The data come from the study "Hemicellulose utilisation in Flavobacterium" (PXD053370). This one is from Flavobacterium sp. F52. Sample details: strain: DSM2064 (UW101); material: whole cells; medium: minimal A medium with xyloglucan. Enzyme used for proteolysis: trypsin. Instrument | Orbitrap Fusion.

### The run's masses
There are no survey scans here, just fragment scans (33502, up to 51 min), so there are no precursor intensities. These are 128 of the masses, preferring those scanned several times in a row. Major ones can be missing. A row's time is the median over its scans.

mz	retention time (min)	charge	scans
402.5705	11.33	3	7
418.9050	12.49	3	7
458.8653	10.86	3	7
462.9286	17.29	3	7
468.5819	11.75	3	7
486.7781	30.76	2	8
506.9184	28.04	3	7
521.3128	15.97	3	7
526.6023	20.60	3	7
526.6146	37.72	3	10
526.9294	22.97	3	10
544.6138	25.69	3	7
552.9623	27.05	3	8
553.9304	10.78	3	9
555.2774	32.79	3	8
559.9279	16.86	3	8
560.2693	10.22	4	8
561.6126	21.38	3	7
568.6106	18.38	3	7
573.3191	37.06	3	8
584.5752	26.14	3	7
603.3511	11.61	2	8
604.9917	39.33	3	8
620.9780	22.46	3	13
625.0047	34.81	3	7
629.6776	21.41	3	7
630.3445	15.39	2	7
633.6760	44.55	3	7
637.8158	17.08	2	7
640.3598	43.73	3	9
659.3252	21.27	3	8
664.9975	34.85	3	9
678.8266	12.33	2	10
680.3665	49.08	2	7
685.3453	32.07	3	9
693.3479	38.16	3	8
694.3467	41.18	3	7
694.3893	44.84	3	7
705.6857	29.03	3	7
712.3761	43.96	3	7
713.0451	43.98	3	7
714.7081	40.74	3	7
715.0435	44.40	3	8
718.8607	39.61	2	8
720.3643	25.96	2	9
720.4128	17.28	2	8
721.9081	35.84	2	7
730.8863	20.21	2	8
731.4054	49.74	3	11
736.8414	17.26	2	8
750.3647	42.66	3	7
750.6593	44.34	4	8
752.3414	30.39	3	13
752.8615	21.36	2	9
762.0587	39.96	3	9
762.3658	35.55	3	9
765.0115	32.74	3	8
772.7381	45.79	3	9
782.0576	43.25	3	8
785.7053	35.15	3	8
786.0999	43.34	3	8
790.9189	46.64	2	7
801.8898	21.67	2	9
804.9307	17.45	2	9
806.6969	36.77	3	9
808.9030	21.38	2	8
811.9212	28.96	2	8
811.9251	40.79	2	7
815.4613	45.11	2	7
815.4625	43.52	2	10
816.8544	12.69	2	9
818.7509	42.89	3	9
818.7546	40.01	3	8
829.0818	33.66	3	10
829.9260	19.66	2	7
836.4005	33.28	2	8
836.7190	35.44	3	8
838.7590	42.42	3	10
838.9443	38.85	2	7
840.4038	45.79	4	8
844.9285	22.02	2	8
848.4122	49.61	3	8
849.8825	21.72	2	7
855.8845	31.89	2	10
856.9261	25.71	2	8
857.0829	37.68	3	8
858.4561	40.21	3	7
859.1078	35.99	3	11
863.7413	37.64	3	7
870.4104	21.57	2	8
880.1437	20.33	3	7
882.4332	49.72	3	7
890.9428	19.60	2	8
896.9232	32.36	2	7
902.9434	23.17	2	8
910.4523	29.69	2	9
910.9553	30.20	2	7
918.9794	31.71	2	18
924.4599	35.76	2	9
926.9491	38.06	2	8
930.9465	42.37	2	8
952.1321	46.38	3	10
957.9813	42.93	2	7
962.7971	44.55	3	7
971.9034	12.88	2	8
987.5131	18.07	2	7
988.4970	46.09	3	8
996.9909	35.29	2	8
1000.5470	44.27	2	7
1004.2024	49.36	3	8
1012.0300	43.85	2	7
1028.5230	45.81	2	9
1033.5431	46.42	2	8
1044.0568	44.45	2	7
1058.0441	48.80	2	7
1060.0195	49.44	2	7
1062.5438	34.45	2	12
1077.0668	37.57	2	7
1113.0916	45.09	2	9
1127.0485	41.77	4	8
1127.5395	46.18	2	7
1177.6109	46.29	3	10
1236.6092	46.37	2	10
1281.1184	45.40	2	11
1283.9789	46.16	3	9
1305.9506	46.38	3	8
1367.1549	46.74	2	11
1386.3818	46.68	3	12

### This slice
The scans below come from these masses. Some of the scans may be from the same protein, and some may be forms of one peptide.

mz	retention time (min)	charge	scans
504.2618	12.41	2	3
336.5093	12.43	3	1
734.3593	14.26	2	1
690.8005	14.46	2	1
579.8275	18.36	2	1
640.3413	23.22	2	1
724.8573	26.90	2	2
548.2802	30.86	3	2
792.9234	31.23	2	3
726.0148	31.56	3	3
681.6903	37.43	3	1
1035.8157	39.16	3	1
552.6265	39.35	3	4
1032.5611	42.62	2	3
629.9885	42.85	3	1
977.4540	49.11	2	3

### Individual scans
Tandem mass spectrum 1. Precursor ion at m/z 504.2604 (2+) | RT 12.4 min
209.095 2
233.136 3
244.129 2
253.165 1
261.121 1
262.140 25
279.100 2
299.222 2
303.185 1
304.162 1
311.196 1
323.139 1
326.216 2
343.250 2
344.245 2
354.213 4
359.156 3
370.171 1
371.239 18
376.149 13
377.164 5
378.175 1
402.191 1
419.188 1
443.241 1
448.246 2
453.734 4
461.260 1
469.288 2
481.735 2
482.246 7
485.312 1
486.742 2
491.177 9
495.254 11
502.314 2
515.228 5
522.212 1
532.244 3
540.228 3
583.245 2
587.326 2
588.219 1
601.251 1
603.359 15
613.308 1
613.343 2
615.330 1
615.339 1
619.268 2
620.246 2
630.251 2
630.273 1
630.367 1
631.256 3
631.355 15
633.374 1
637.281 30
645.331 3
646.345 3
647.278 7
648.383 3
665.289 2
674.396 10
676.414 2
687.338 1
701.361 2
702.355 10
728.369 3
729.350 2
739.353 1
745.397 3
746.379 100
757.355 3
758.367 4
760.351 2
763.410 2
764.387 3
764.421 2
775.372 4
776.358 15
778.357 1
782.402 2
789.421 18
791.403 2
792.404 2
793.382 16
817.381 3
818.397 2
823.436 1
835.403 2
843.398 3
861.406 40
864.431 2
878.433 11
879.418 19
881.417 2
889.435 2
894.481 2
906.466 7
Putative peptide: TLRPYDDK 99%
Peak assignments: 746.379 b6; 861.406 b7; 637.281 y5; 262.140 y2; 371.239 b3; 793.382 y6; 603.359 a5; 631.355 b5; 776.358 y6-NH3; 376.149 int(PYD); 495.254 parent-H2O++; 491.177 int(PYDD); 906.466 y7; 377.164 y3; 775.372 y6-H2O; 453.734 y7++; 354.213 b3-NH3; 359.156 y3-H2O; 540.228 y4; 728.369 b6-H2O; 843.398 b7-H2O; 613.343 b5-H2O; 729.350 b6-NH3; 889.435 y7-NH3; 619.268 y5-H2O; 244.129 y2-H2O; 522.212 y4-H2O; 261.121 int(PY)

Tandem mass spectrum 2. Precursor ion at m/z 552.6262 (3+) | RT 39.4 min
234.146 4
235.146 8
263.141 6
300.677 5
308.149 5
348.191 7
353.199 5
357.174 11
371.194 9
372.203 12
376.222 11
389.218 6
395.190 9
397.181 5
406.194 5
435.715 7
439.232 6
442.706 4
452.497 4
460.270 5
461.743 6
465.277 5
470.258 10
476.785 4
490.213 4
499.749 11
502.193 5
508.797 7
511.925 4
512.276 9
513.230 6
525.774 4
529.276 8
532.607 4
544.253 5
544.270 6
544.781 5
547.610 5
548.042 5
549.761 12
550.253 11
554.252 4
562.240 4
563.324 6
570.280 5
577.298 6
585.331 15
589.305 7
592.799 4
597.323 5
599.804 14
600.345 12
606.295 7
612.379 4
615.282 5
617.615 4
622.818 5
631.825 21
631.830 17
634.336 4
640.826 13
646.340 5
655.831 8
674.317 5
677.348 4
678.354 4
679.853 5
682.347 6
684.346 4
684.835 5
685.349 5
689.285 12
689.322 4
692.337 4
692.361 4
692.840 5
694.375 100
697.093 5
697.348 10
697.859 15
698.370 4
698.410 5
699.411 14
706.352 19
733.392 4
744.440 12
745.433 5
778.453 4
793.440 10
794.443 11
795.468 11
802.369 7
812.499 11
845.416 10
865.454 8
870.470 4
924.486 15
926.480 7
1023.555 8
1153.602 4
Putative peptide: VYLQEVMVPHWVR 99%
Source protein: Carboxypeptidase Q (NU08_3908, A0A444VUU4, Flavobacterium anhuiense)
Peak assignments: 694.375 y5; 631.825 y10-H2O++; 924.486 y7; 640.826 y10++; 376.222 b3; 357.174 int(QEV); 793.440 y6; 845.416 b7-H2O; 470.258 int(LQEV); 371.194 int(LQE); 512.276 y8++; 235.146 a2; 1023.555 y8; 263.141 b2; 597.323 y4; 460.270 y3; 677.348 y5-NH3

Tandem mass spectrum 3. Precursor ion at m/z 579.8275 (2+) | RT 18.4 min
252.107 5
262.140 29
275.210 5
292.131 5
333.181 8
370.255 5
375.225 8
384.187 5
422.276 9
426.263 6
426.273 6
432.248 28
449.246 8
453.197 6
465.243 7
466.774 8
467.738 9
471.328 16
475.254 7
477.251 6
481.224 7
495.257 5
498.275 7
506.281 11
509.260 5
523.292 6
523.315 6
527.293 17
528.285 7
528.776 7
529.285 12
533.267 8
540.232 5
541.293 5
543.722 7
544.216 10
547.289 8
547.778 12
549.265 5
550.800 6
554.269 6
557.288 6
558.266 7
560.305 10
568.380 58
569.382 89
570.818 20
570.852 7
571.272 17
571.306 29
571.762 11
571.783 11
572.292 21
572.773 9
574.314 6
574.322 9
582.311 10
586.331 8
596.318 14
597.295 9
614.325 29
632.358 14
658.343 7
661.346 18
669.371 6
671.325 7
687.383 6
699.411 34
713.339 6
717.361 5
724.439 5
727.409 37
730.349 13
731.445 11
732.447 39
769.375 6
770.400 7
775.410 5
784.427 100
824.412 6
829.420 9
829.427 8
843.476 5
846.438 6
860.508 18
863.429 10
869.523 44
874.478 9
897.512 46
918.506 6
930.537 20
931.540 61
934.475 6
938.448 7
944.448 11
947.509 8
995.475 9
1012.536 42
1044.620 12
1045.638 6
Putative peptide: RQLESLGLDK 50% / RQLESIGLDK 50%
Source protein: Carboxypeptidase Q (NU08_3908, A0A444VUU4, Flavobacterium anhuiense)
Peak assignments (best match): 784.427 b7; 897.512 b8; 869.523 a8; 1012.536 b9; 727.409 b6; 699.411 a6; 614.325 b5; 262.140 y2; 571.306 parent-NH3++; 432.248 y4; 570.818 parent-H2O++; 527.293 b4; 632.358 y6; 596.318 b5-H2O; 597.295 b5-NH3; 874.478 y8; 586.331 a5; 375.225 y3; 370.255 a3
Apparently also in the isolation window: ILAQYPPVKK/2 at m/z 578.86, with 275.210 y2; 426.273 b4; 471.328 y4; 568.380 y5; 731.445 y6; 930.537 y8

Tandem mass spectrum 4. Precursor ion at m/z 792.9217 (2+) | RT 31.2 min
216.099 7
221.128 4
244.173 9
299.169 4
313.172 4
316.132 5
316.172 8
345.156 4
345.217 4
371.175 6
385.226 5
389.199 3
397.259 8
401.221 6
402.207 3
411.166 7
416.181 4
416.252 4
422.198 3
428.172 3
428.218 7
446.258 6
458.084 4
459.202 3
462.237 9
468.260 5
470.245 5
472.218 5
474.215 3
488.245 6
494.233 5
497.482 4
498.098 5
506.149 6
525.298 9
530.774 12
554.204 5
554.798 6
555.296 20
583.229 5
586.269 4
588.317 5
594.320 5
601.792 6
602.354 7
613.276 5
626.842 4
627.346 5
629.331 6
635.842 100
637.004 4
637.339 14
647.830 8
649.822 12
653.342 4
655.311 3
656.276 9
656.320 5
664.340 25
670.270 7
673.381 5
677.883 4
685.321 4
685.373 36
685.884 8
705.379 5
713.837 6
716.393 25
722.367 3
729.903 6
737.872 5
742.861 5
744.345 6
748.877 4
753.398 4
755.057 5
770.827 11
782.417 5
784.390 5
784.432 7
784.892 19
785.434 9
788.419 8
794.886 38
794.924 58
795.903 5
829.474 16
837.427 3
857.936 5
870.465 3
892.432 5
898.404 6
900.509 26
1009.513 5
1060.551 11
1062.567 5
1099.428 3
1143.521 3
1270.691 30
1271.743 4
Putative peptide: TNVPIC[Carbamidomethyl]ALGGSVATPK 99%
Source protein: Carboxypeptidase Q (NU08_3908, A0A444VUU4, Flavobacterium anhuiense)
Peak assignments: 635.842 y13++; 685.373 y14++; 1270.691 y13; 900.509 y10; 716.393 y8; 555.296 int(PIC[Carbamidomethyl]AL); 829.474 y9; 530.774 y11++; 1060.551 y11; 525.298 b5; 216.099 b2; 602.354 y6; 371.175 int(PIC[Carbamidomethyl]); 627.346 y13-H2O++ isotope; 470.245 int(VPIC[Carbamidomethyl]); 416.252 y4; 626.842 y13-H2O++; 345.156 int(IC[Carbamidomethyl]A); 685.321 b6; 299.169 int(ALGG); 345.217 y3

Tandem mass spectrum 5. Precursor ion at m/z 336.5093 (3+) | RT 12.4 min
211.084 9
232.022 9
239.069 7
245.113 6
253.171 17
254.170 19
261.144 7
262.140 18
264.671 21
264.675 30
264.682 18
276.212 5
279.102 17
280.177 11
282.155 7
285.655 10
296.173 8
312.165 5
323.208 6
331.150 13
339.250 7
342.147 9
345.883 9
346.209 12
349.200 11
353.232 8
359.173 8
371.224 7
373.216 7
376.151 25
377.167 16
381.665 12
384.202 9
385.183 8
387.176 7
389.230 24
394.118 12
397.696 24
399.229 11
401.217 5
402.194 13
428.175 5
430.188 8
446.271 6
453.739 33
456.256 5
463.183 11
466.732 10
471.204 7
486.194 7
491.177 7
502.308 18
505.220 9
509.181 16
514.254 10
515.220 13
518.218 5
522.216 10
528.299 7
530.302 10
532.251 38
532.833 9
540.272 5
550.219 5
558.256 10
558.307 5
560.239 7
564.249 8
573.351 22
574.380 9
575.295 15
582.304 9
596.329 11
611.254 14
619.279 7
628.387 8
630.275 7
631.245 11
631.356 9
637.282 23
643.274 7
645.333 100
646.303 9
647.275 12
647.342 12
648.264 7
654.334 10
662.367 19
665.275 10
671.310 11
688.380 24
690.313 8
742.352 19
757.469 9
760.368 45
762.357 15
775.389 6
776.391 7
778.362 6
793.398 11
Same neutral mass as scan 1, at another charge and at about the same time. The peaks in common include that scan's b5, y2, y3, y5 and y7++.
Putative peptide: TLRPYDDK 90%
Peak assignments: 453.739 y7++; 637.282 y5; 262.140 y2; 377.167 y3; 522.216 y4-H2O; 631.356 b5; 353.232 b3-H2O; 619.279 y5-H2O; 245.113 y2-NH3

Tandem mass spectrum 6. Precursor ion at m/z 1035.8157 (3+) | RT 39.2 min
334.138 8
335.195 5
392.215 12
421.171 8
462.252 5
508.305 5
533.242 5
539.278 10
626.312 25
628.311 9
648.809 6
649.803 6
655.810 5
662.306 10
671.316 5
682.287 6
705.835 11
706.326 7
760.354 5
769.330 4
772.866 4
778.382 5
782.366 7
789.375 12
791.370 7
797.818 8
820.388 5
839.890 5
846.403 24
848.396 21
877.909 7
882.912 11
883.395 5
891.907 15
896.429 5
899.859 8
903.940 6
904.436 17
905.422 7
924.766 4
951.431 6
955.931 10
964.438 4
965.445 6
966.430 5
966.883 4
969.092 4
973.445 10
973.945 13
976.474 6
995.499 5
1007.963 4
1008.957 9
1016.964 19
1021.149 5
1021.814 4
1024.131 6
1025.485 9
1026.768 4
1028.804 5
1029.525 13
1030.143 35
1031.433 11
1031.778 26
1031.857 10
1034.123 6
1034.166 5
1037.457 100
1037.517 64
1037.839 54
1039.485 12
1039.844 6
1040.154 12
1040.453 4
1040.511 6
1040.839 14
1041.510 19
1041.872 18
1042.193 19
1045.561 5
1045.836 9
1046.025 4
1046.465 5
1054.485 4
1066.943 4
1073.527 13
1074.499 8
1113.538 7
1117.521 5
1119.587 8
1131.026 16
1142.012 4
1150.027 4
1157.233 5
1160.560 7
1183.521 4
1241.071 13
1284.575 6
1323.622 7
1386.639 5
Putative peptide: FEGSPYKN[Deamidated]GTTIGDLNSYSGGLGYSFGSTK 90%
Peak assignments: 1030.143 parent-NH3+++; 626.312 y6; 846.403 y8; 848.396 b16++; 1016.964 b19++; 891.907 b17++; 1073.527 y11; 973.945 b18++ isotope; 392.215 y4; 789.375 y7; 705.835 y14++; 882.912 b17-H2O++; 662.306 y13++; 973.445 b18++; 539.278 y5; 421.171 b4; 334.138 b3; 782.366 b15-H2O++; 905.422 y18++; 791.370 b15++; 1160.560 y12; 1323.622 y13; 648.809 b12++; 839.890 b16-NH3++; 896.429 y18-H2O++; 335.195 y3; 1386.639 y27++; 883.395 b17-NH3++; 964.438 b18-H2O++; 1007.963 b19-H2O++; 1054.485 y21-NH3++; 1183.521 b11; 1150.027 b23-H2O++; 924.766 y27+++

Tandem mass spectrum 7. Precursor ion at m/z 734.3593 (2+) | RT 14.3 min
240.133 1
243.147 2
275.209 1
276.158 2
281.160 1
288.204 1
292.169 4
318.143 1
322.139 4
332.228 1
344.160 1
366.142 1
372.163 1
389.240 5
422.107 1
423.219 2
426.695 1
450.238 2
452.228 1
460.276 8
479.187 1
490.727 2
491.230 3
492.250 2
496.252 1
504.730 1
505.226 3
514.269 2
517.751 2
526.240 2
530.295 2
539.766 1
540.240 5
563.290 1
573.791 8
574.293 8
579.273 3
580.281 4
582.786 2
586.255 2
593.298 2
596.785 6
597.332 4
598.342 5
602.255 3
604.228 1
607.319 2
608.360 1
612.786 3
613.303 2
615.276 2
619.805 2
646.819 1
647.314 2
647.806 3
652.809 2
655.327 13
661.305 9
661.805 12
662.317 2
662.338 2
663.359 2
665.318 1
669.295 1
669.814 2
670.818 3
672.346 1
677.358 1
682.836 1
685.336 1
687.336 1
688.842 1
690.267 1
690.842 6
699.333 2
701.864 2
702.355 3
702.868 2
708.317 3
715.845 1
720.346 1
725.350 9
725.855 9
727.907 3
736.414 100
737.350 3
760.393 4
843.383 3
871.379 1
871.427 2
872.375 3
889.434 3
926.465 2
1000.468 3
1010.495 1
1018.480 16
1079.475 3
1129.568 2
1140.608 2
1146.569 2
Putative peptide: SAYKEEYHALEK 99%
Peak assignments: 1018.480 y8; 655.327 y10++; 661.805 b11++ isotope; 725.855 parent-NH3++; 725.350 parent-H2O++; 661.305 b11++; 460.276 y4; 574.293 y9++ isotope; 573.791 y9++; 596.785 b10++; 690.842 y11++; 540.240 b9++; 389.240 y3; 760.393 y6; 322.139 b3; 597.332 y5; 889.434 y7; 843.383 a7; 579.273 b5; 708.317 b6; 1079.475 b9; 1000.468 y8-H2O; 276.158 y2; 1129.568 y9-NH3; 871.427 y7-H2O; 450.238 b4; 1146.569 y9; 504.730 b8++; 871.379 b7; 646.819 y10-NH3++; 372.163 int(YHA)

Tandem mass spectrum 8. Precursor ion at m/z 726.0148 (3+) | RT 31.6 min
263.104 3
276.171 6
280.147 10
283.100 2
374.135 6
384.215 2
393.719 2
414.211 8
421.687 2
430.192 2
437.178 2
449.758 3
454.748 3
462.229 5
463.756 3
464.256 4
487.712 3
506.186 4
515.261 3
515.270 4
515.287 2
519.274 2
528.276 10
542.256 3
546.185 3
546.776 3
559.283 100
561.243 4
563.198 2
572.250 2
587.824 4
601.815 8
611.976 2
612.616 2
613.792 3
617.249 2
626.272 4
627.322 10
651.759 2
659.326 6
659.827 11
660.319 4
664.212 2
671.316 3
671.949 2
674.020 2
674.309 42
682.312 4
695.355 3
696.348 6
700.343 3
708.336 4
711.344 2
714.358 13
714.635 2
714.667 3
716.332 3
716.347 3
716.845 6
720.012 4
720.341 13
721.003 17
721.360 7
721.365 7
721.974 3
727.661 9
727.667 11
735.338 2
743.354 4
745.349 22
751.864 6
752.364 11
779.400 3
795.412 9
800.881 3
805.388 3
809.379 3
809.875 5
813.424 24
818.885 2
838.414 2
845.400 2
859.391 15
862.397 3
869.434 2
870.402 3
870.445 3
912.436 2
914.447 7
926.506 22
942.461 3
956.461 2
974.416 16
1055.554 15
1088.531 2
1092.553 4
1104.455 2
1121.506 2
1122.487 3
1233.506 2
Putative peptide: IYHNVSVLEFDNADPGETR 99%
Peak assignments: 559.283 y5; 674.309 y6; 813.424 b7; 745.349 y7; 926.506 b8; 974.416 y9; 1055.554 b9; 859.391 y8; 714.358 b6; 720.341 parent-NH3+++; 752.364 b13++ isotope; 280.147 y5++; 627.322 b5; 528.276 b9++; 795.412 b7-H2O; 414.211 b3; 601.815 b10++; 659.326 b11++; 276.171 y2; 751.864 b13++; 696.348 b6-H2O; 716.845 b12++ isotope; 462.229 y4; 809.875 b14++ isotope; 561.243 y10++; 743.354 b13-NH3++; 682.312 y12++; 720.012 parent-H2O+++; 506.186 int(EFDN); 263.104 int(FD); 716.347 b12++; 454.748 b8-H2O++; 463.756 b8++; 809.379 b14++; 487.712 y9++; 800.881 b14-NH3++; 542.256 y5-NH3; 617.249 y11-NH3++; 430.192 y8++; 1104.455 y10-NH3; 519.274 b9-H2O++; 1233.506 y11-NH3; 421.687 y8-NH3++

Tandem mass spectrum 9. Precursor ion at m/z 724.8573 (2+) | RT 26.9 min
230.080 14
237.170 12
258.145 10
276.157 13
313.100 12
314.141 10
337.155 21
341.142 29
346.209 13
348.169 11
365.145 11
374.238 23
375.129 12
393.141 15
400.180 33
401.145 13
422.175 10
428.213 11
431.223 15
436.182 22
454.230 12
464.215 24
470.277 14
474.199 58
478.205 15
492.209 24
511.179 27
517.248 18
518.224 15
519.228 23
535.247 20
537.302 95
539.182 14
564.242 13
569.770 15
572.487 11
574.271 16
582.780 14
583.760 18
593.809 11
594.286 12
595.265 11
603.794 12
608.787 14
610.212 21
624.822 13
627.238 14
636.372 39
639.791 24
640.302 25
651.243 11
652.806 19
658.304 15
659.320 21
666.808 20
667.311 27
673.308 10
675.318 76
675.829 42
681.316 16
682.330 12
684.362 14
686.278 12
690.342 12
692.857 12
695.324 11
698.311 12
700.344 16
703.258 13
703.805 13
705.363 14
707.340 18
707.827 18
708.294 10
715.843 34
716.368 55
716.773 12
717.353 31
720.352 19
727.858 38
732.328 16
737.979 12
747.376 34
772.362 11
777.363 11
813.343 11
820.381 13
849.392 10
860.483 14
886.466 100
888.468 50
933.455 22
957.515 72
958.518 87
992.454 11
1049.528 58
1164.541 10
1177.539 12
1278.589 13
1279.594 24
Putative peptide: VANN[Deamidated]YYSVYVQK 95%
Peak assignments: 886.466 y7; 537.302 y4; 675.318 y11++; 1049.528 y8; 636.372 y5; 715.843 parent-H2O++; 400.180 b4; 667.311 y11-NH3++ isotope; 639.791 y10++; 374.238 y3; 666.808 y11-NH3++; 574.271 y9-NH3++; 393.141 int(NN[Deamidated]Y); 582.780 y9++; 1278.589 y10; 813.343 b7; 708.294 b6-H2O; 1164.541 y9; 258.145 y2-NH3

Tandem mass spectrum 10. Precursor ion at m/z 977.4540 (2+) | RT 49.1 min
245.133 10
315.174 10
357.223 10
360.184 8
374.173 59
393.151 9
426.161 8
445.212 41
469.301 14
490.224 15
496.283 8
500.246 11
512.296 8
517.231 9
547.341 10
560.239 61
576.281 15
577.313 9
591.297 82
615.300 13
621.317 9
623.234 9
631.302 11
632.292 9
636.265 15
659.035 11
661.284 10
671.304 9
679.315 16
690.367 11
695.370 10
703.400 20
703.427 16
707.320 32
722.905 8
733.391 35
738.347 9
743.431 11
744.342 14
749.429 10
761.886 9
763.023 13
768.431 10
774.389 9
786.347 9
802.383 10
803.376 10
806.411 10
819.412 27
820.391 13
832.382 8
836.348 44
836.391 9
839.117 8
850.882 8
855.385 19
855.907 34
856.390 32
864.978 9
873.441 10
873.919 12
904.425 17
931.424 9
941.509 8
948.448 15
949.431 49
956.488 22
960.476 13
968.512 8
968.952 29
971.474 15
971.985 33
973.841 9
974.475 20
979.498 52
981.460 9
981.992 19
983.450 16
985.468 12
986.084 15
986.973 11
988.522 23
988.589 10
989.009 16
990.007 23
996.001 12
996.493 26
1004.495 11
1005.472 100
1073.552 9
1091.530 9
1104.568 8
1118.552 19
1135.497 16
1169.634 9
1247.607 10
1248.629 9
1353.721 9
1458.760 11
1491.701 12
Putative peptide: MIEADFEIGEEVSEEVK 99%
Peak assignments: 1005.472 y9; 591.297 y5; 560.239 b5; 374.173 b3; 949.431 b8; 836.348 b7; 445.212 b4; 819.412 y7; 855.385 y15++; 1118.552 y10; 1135.497 b10; 948.448 y8; 615.300 y11-H2O++; 1491.701 y13-H2O; 690.367 y6; 245.133 b2; 802.383 y7-NH3; 1247.607 y11; 931.424 b8-H2O

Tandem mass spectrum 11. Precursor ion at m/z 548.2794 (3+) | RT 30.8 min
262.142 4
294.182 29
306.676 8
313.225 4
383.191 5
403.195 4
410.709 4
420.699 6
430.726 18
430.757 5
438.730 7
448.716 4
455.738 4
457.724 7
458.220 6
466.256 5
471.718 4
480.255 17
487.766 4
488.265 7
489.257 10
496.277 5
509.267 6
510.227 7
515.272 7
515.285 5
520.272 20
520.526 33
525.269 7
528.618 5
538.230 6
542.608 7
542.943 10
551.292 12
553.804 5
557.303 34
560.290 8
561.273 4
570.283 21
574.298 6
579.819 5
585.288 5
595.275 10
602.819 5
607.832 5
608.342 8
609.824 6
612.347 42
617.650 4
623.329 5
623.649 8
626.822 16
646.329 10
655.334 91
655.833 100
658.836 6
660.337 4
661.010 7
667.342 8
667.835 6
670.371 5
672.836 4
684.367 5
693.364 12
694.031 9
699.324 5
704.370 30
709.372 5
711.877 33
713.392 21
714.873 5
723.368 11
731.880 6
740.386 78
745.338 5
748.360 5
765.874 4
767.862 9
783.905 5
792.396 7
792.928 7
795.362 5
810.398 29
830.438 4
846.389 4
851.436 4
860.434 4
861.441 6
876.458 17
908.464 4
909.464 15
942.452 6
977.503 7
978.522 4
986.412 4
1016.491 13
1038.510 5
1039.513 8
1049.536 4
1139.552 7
Putative peptide: YGIGLTEVSKDADFK 99%
Peak assignments: 655.833 y12++ isotope; 655.334 y12++; 740.386 y14++; 711.877 y13++; 294.182 y2; 810.398 y7; 570.283 y10++; 626.822 y11++; 909.464 y8; 723.368 y6; 542.943 parent-NH3+++ isotope; 646.329 y12-H2O++; 595.275 y5; 792.396 y7-H2O; 542.608 parent-NH3+++; 1139.552 y10; 731.880 y14-NH3++; 1038.510 y9; 561.273 y10-H2O++
Apparently also in the isolation window: LPLFHHLDVAATYTPRPDK/4 at m/z 548.54, with 262.142 y2; 612.347 y5; 713.392 y6; 876.458 y7; 977.503 y8

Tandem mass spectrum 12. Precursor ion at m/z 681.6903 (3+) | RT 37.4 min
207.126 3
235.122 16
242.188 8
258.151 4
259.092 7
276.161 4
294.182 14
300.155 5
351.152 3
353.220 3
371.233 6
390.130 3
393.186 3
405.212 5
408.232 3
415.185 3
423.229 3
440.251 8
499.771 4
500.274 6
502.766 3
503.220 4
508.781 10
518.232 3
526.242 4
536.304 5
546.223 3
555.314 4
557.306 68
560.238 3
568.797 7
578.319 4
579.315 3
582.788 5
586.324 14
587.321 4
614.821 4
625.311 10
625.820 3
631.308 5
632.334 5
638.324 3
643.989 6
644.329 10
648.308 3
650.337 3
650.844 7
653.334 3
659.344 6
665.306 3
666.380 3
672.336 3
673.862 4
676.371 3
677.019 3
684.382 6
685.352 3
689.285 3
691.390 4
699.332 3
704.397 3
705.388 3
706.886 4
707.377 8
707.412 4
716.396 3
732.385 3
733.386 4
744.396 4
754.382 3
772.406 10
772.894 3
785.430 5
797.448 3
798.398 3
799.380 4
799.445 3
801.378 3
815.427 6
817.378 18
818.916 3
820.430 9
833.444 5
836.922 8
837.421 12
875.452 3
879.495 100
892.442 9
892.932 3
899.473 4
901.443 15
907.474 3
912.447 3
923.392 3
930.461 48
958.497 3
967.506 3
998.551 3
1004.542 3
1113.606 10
Putative peptide: LKEEMIADPHPVFLEFK 99%
Peak assignments: 879.495 y7; 557.306 y9++; 930.461 b8; 901.443 y15++; 294.182 y2; 586.324 int(PVFLE); 837.421 y14++ isotope; 508.781 y8++; 772.406 y13++; 1113.606 y9; 892.442 y15-H2O++; 836.922 y14++; 440.251 y7++; 242.188 b2; 259.092 int(EE); 500.274 b4; 815.427 b7; 371.233 b3; 631.308 b5; 536.304 y4; 405.212 y3-H2O; 582.788 b10++; 300.155 int(IAD); 744.396 b6; 499.771 y8-H2O++; 706.886 y12++; 614.821 y10++; 691.390 int(PHPVFL); 503.220 int(EEMI); 733.386 int(PVFLEF); 716.396 a6; 798.398 b7-NH3; 390.130 int(EEM); 423.229 y3; 912.447 b8-H2O; 672.336 b12-NH3++; 754.382 b13++; 998.551 y8-H2O; 353.220 b3-H2O; 650.337 y11++; 892.932 y15-NH3++; 875.452 b15++

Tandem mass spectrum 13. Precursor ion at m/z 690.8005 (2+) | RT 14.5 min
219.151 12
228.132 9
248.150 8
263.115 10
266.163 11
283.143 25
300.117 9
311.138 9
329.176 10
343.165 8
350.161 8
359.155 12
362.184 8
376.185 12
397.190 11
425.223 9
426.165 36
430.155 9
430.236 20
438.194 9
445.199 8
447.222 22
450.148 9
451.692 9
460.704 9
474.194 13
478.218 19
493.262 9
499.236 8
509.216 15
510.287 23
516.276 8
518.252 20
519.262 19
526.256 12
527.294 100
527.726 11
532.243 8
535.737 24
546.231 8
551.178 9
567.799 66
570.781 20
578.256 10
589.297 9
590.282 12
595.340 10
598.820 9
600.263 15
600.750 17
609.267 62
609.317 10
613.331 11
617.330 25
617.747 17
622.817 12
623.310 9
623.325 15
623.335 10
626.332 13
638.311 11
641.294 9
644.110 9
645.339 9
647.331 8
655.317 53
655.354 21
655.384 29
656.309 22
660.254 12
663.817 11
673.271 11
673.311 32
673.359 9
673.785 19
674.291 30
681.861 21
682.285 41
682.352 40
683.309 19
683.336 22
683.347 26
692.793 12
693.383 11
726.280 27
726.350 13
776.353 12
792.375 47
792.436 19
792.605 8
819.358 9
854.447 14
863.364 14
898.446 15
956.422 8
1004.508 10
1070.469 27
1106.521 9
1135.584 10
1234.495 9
Putative peptide: YFDYHHAANDK 99%
Source protein: Carboxypeptidase Q (NU08_3908, A0A444VUU4, Flavobacterium anhuiense)
Peak assignments: 609.267 y10++; 655.317 y6; 792.375 y7; 682.285 parent-NH3++; 426.165 b3; 1070.469 y9; 726.280 b5; 283.143 a2; 535.737 y9++; 447.222 y4; 518.252 y5; 478.218 y8++; 600.750 y10-NH3++; 617.747 b10++; 600.263 y10-H2O++; 863.364 b6; 376.185 y3; 359.155 y3-NH3; 1234.495 b10; 311.138 b2

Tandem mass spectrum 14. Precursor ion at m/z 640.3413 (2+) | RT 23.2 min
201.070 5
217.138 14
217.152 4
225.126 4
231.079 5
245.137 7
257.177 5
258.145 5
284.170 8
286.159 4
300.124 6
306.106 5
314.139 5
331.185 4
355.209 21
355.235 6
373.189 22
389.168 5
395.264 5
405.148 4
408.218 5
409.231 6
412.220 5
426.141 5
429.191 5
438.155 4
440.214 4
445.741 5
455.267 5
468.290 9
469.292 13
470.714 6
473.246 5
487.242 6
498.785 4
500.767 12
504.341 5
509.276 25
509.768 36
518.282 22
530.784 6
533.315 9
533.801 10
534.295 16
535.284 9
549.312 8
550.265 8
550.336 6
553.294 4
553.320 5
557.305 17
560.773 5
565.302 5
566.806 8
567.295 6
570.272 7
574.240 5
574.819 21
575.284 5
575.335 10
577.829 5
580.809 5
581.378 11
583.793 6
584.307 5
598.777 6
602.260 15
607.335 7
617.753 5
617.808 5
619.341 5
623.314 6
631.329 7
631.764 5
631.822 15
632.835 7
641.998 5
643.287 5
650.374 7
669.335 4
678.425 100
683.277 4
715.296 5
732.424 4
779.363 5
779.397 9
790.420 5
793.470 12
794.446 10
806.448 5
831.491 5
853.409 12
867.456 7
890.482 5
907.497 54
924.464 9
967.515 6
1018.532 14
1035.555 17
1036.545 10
Putative peptide: MLQNDPLLAHK 99%
Peak assignments: 678.425 y6; 907.497 y8; 509.768 y9-NH3++; 509.276 y9-H2O++; 518.282 y9++; 373.189 b3; 355.209 y3; 574.819 y10++; 1035.555 y9; 602.260 b5; 631.822 parent-NH3++; 1018.532 y9-NH3; 217.138 a2; 793.470 y7; 581.378 y5; 468.290 y4; 284.170 y2; 631.329 parent-H2O++; 567.295 b10++; 445.741 y8-NH3++; 890.482 y8-NH3; 395.264 int(PLLA); 440.214 int(NDPL)

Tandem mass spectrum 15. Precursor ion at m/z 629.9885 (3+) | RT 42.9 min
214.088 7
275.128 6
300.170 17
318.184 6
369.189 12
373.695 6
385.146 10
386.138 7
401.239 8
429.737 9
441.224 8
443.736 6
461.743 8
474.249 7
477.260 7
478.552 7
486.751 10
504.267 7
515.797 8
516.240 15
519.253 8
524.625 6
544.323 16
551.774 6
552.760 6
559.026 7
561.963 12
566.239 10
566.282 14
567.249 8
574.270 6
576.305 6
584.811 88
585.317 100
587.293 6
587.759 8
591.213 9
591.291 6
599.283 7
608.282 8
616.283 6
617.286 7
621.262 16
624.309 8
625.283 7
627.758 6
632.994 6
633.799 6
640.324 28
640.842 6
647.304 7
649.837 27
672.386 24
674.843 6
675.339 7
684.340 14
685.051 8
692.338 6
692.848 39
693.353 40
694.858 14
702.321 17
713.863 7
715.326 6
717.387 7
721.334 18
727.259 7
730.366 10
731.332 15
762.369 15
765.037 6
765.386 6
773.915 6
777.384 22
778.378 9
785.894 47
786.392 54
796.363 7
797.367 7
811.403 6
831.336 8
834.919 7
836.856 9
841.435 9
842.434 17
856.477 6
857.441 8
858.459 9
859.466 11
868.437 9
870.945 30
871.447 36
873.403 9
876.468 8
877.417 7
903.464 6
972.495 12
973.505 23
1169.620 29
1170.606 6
Putative peptide: FGLWSEPVNWQHIFK 99%
Peak assignments: 585.317 y9++ isotope; 584.811 y9++; 786.392 y12++ isotope; 785.894 y12++; 693.353 y11++ isotope; 692.848 y11++; 871.447 y14++ isotope; 870.945 y14++; 640.324 y10-H2O++; 672.386 y5; 777.384 y12-NH3++; 300.170 b3-H2O; 842.434 y13++; 702.321 b6-H2O; 544.323 y4; 762.369 int(PVNWQH); 684.340 y11-NH3++; 972.495 y7; 486.751 y7++; 841.435 y6-NH3; 858.459 y6; 429.737 y6++; 624.309 parent-NH3+++; 504.267 b4; 576.305 y9-NH3++; 591.291 b5; 318.184 b3

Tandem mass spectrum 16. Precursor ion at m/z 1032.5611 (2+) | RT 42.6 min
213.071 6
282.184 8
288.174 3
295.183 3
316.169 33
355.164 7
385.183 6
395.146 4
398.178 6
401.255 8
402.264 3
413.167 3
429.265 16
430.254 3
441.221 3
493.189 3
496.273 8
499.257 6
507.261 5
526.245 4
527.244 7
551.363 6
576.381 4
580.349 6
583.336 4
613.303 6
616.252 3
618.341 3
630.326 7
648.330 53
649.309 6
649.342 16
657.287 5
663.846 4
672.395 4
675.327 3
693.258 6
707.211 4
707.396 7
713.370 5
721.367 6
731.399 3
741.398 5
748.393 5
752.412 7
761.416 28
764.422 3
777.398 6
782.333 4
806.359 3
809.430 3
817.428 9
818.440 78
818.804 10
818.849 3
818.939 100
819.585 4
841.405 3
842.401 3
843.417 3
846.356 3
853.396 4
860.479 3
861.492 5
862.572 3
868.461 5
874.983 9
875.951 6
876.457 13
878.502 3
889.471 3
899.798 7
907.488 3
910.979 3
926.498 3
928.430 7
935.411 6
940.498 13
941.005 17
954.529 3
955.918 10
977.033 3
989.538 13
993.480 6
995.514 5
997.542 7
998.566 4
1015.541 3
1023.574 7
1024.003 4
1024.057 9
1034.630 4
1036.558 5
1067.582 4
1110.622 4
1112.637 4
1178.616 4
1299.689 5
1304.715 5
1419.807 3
Putative peptide: LAMLPGEEIIHVLPQEFK 99%
Source protein: Cell division protein FtsA (ftsA, A0A444W1T8, Flavobacterium anhuiense)
Peak assignments: 818.939 y14++ isotope; 818.440 y14++; 648.330 y5; 316.169 b3; 761.416 y6; 941.005 y16++ isotope; 940.498 y16++; 874.983 y15++; 1024.057 parent-NH3++; 1023.574 parent-H2O++; 997.542 y8; 630.326 y5-H2O; 741.398 y12++; 526.245 int(PGEEI); 583.336 b6; 1067.582 b10; 1110.622 y9; 288.174 a3; 860.479 y7; 413.167 int(PGEE); 841.405 b8; 809.430 y14-H2O++

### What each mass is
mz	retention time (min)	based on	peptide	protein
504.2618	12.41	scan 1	TLRPYDDK	-
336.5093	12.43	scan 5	TLRPYDDK	-
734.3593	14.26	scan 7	SAYKEEYHALEK	-
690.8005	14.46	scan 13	YFDYHHAANDK	Carboxypeptidase Q (A0A444VUU4)
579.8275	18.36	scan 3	RQLESLGLDK (I or L uncertain)	Carboxypeptidase Q (A0A444VUU4)
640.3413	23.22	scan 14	MLQNDPLLAHK	-
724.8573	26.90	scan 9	VANN[Deamidated]YYSVYVQK	-
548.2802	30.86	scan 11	YGIGLTEVSKDADFK	-
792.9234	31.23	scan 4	TNVPIC[Carbamidomethyl]ALGGSVATPK	Carboxypeptidase Q (A0A444VUU4)
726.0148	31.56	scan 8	IYHNVSVLEFDNADPGETR	-
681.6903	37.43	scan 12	LKEEMIADPHPVFLEFK	-
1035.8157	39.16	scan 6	FEGSPYKN[Deamidated]GTTIGDLNSYSGGLGYSFGSTK	-
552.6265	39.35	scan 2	VYLQEVMVPHWVR	Carboxypeptidase Q (A0A444VUU4)
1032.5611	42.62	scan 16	LAMLPGEEIIHVLPQEFK	ftsA
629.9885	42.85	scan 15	FGLWSEPVNWQHIFK	-
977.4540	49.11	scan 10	MIEADFEIGEEVSEEVK	-

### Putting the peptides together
- Scans 2, 3, 4 and 13: 4 peptides of Carboxypeptidase Q (NU08_3908, A0A444VUU4, Flavobacterium anhuiense). These scans cover residues 70-92, 107-122 and 419-429 of its 463 residues.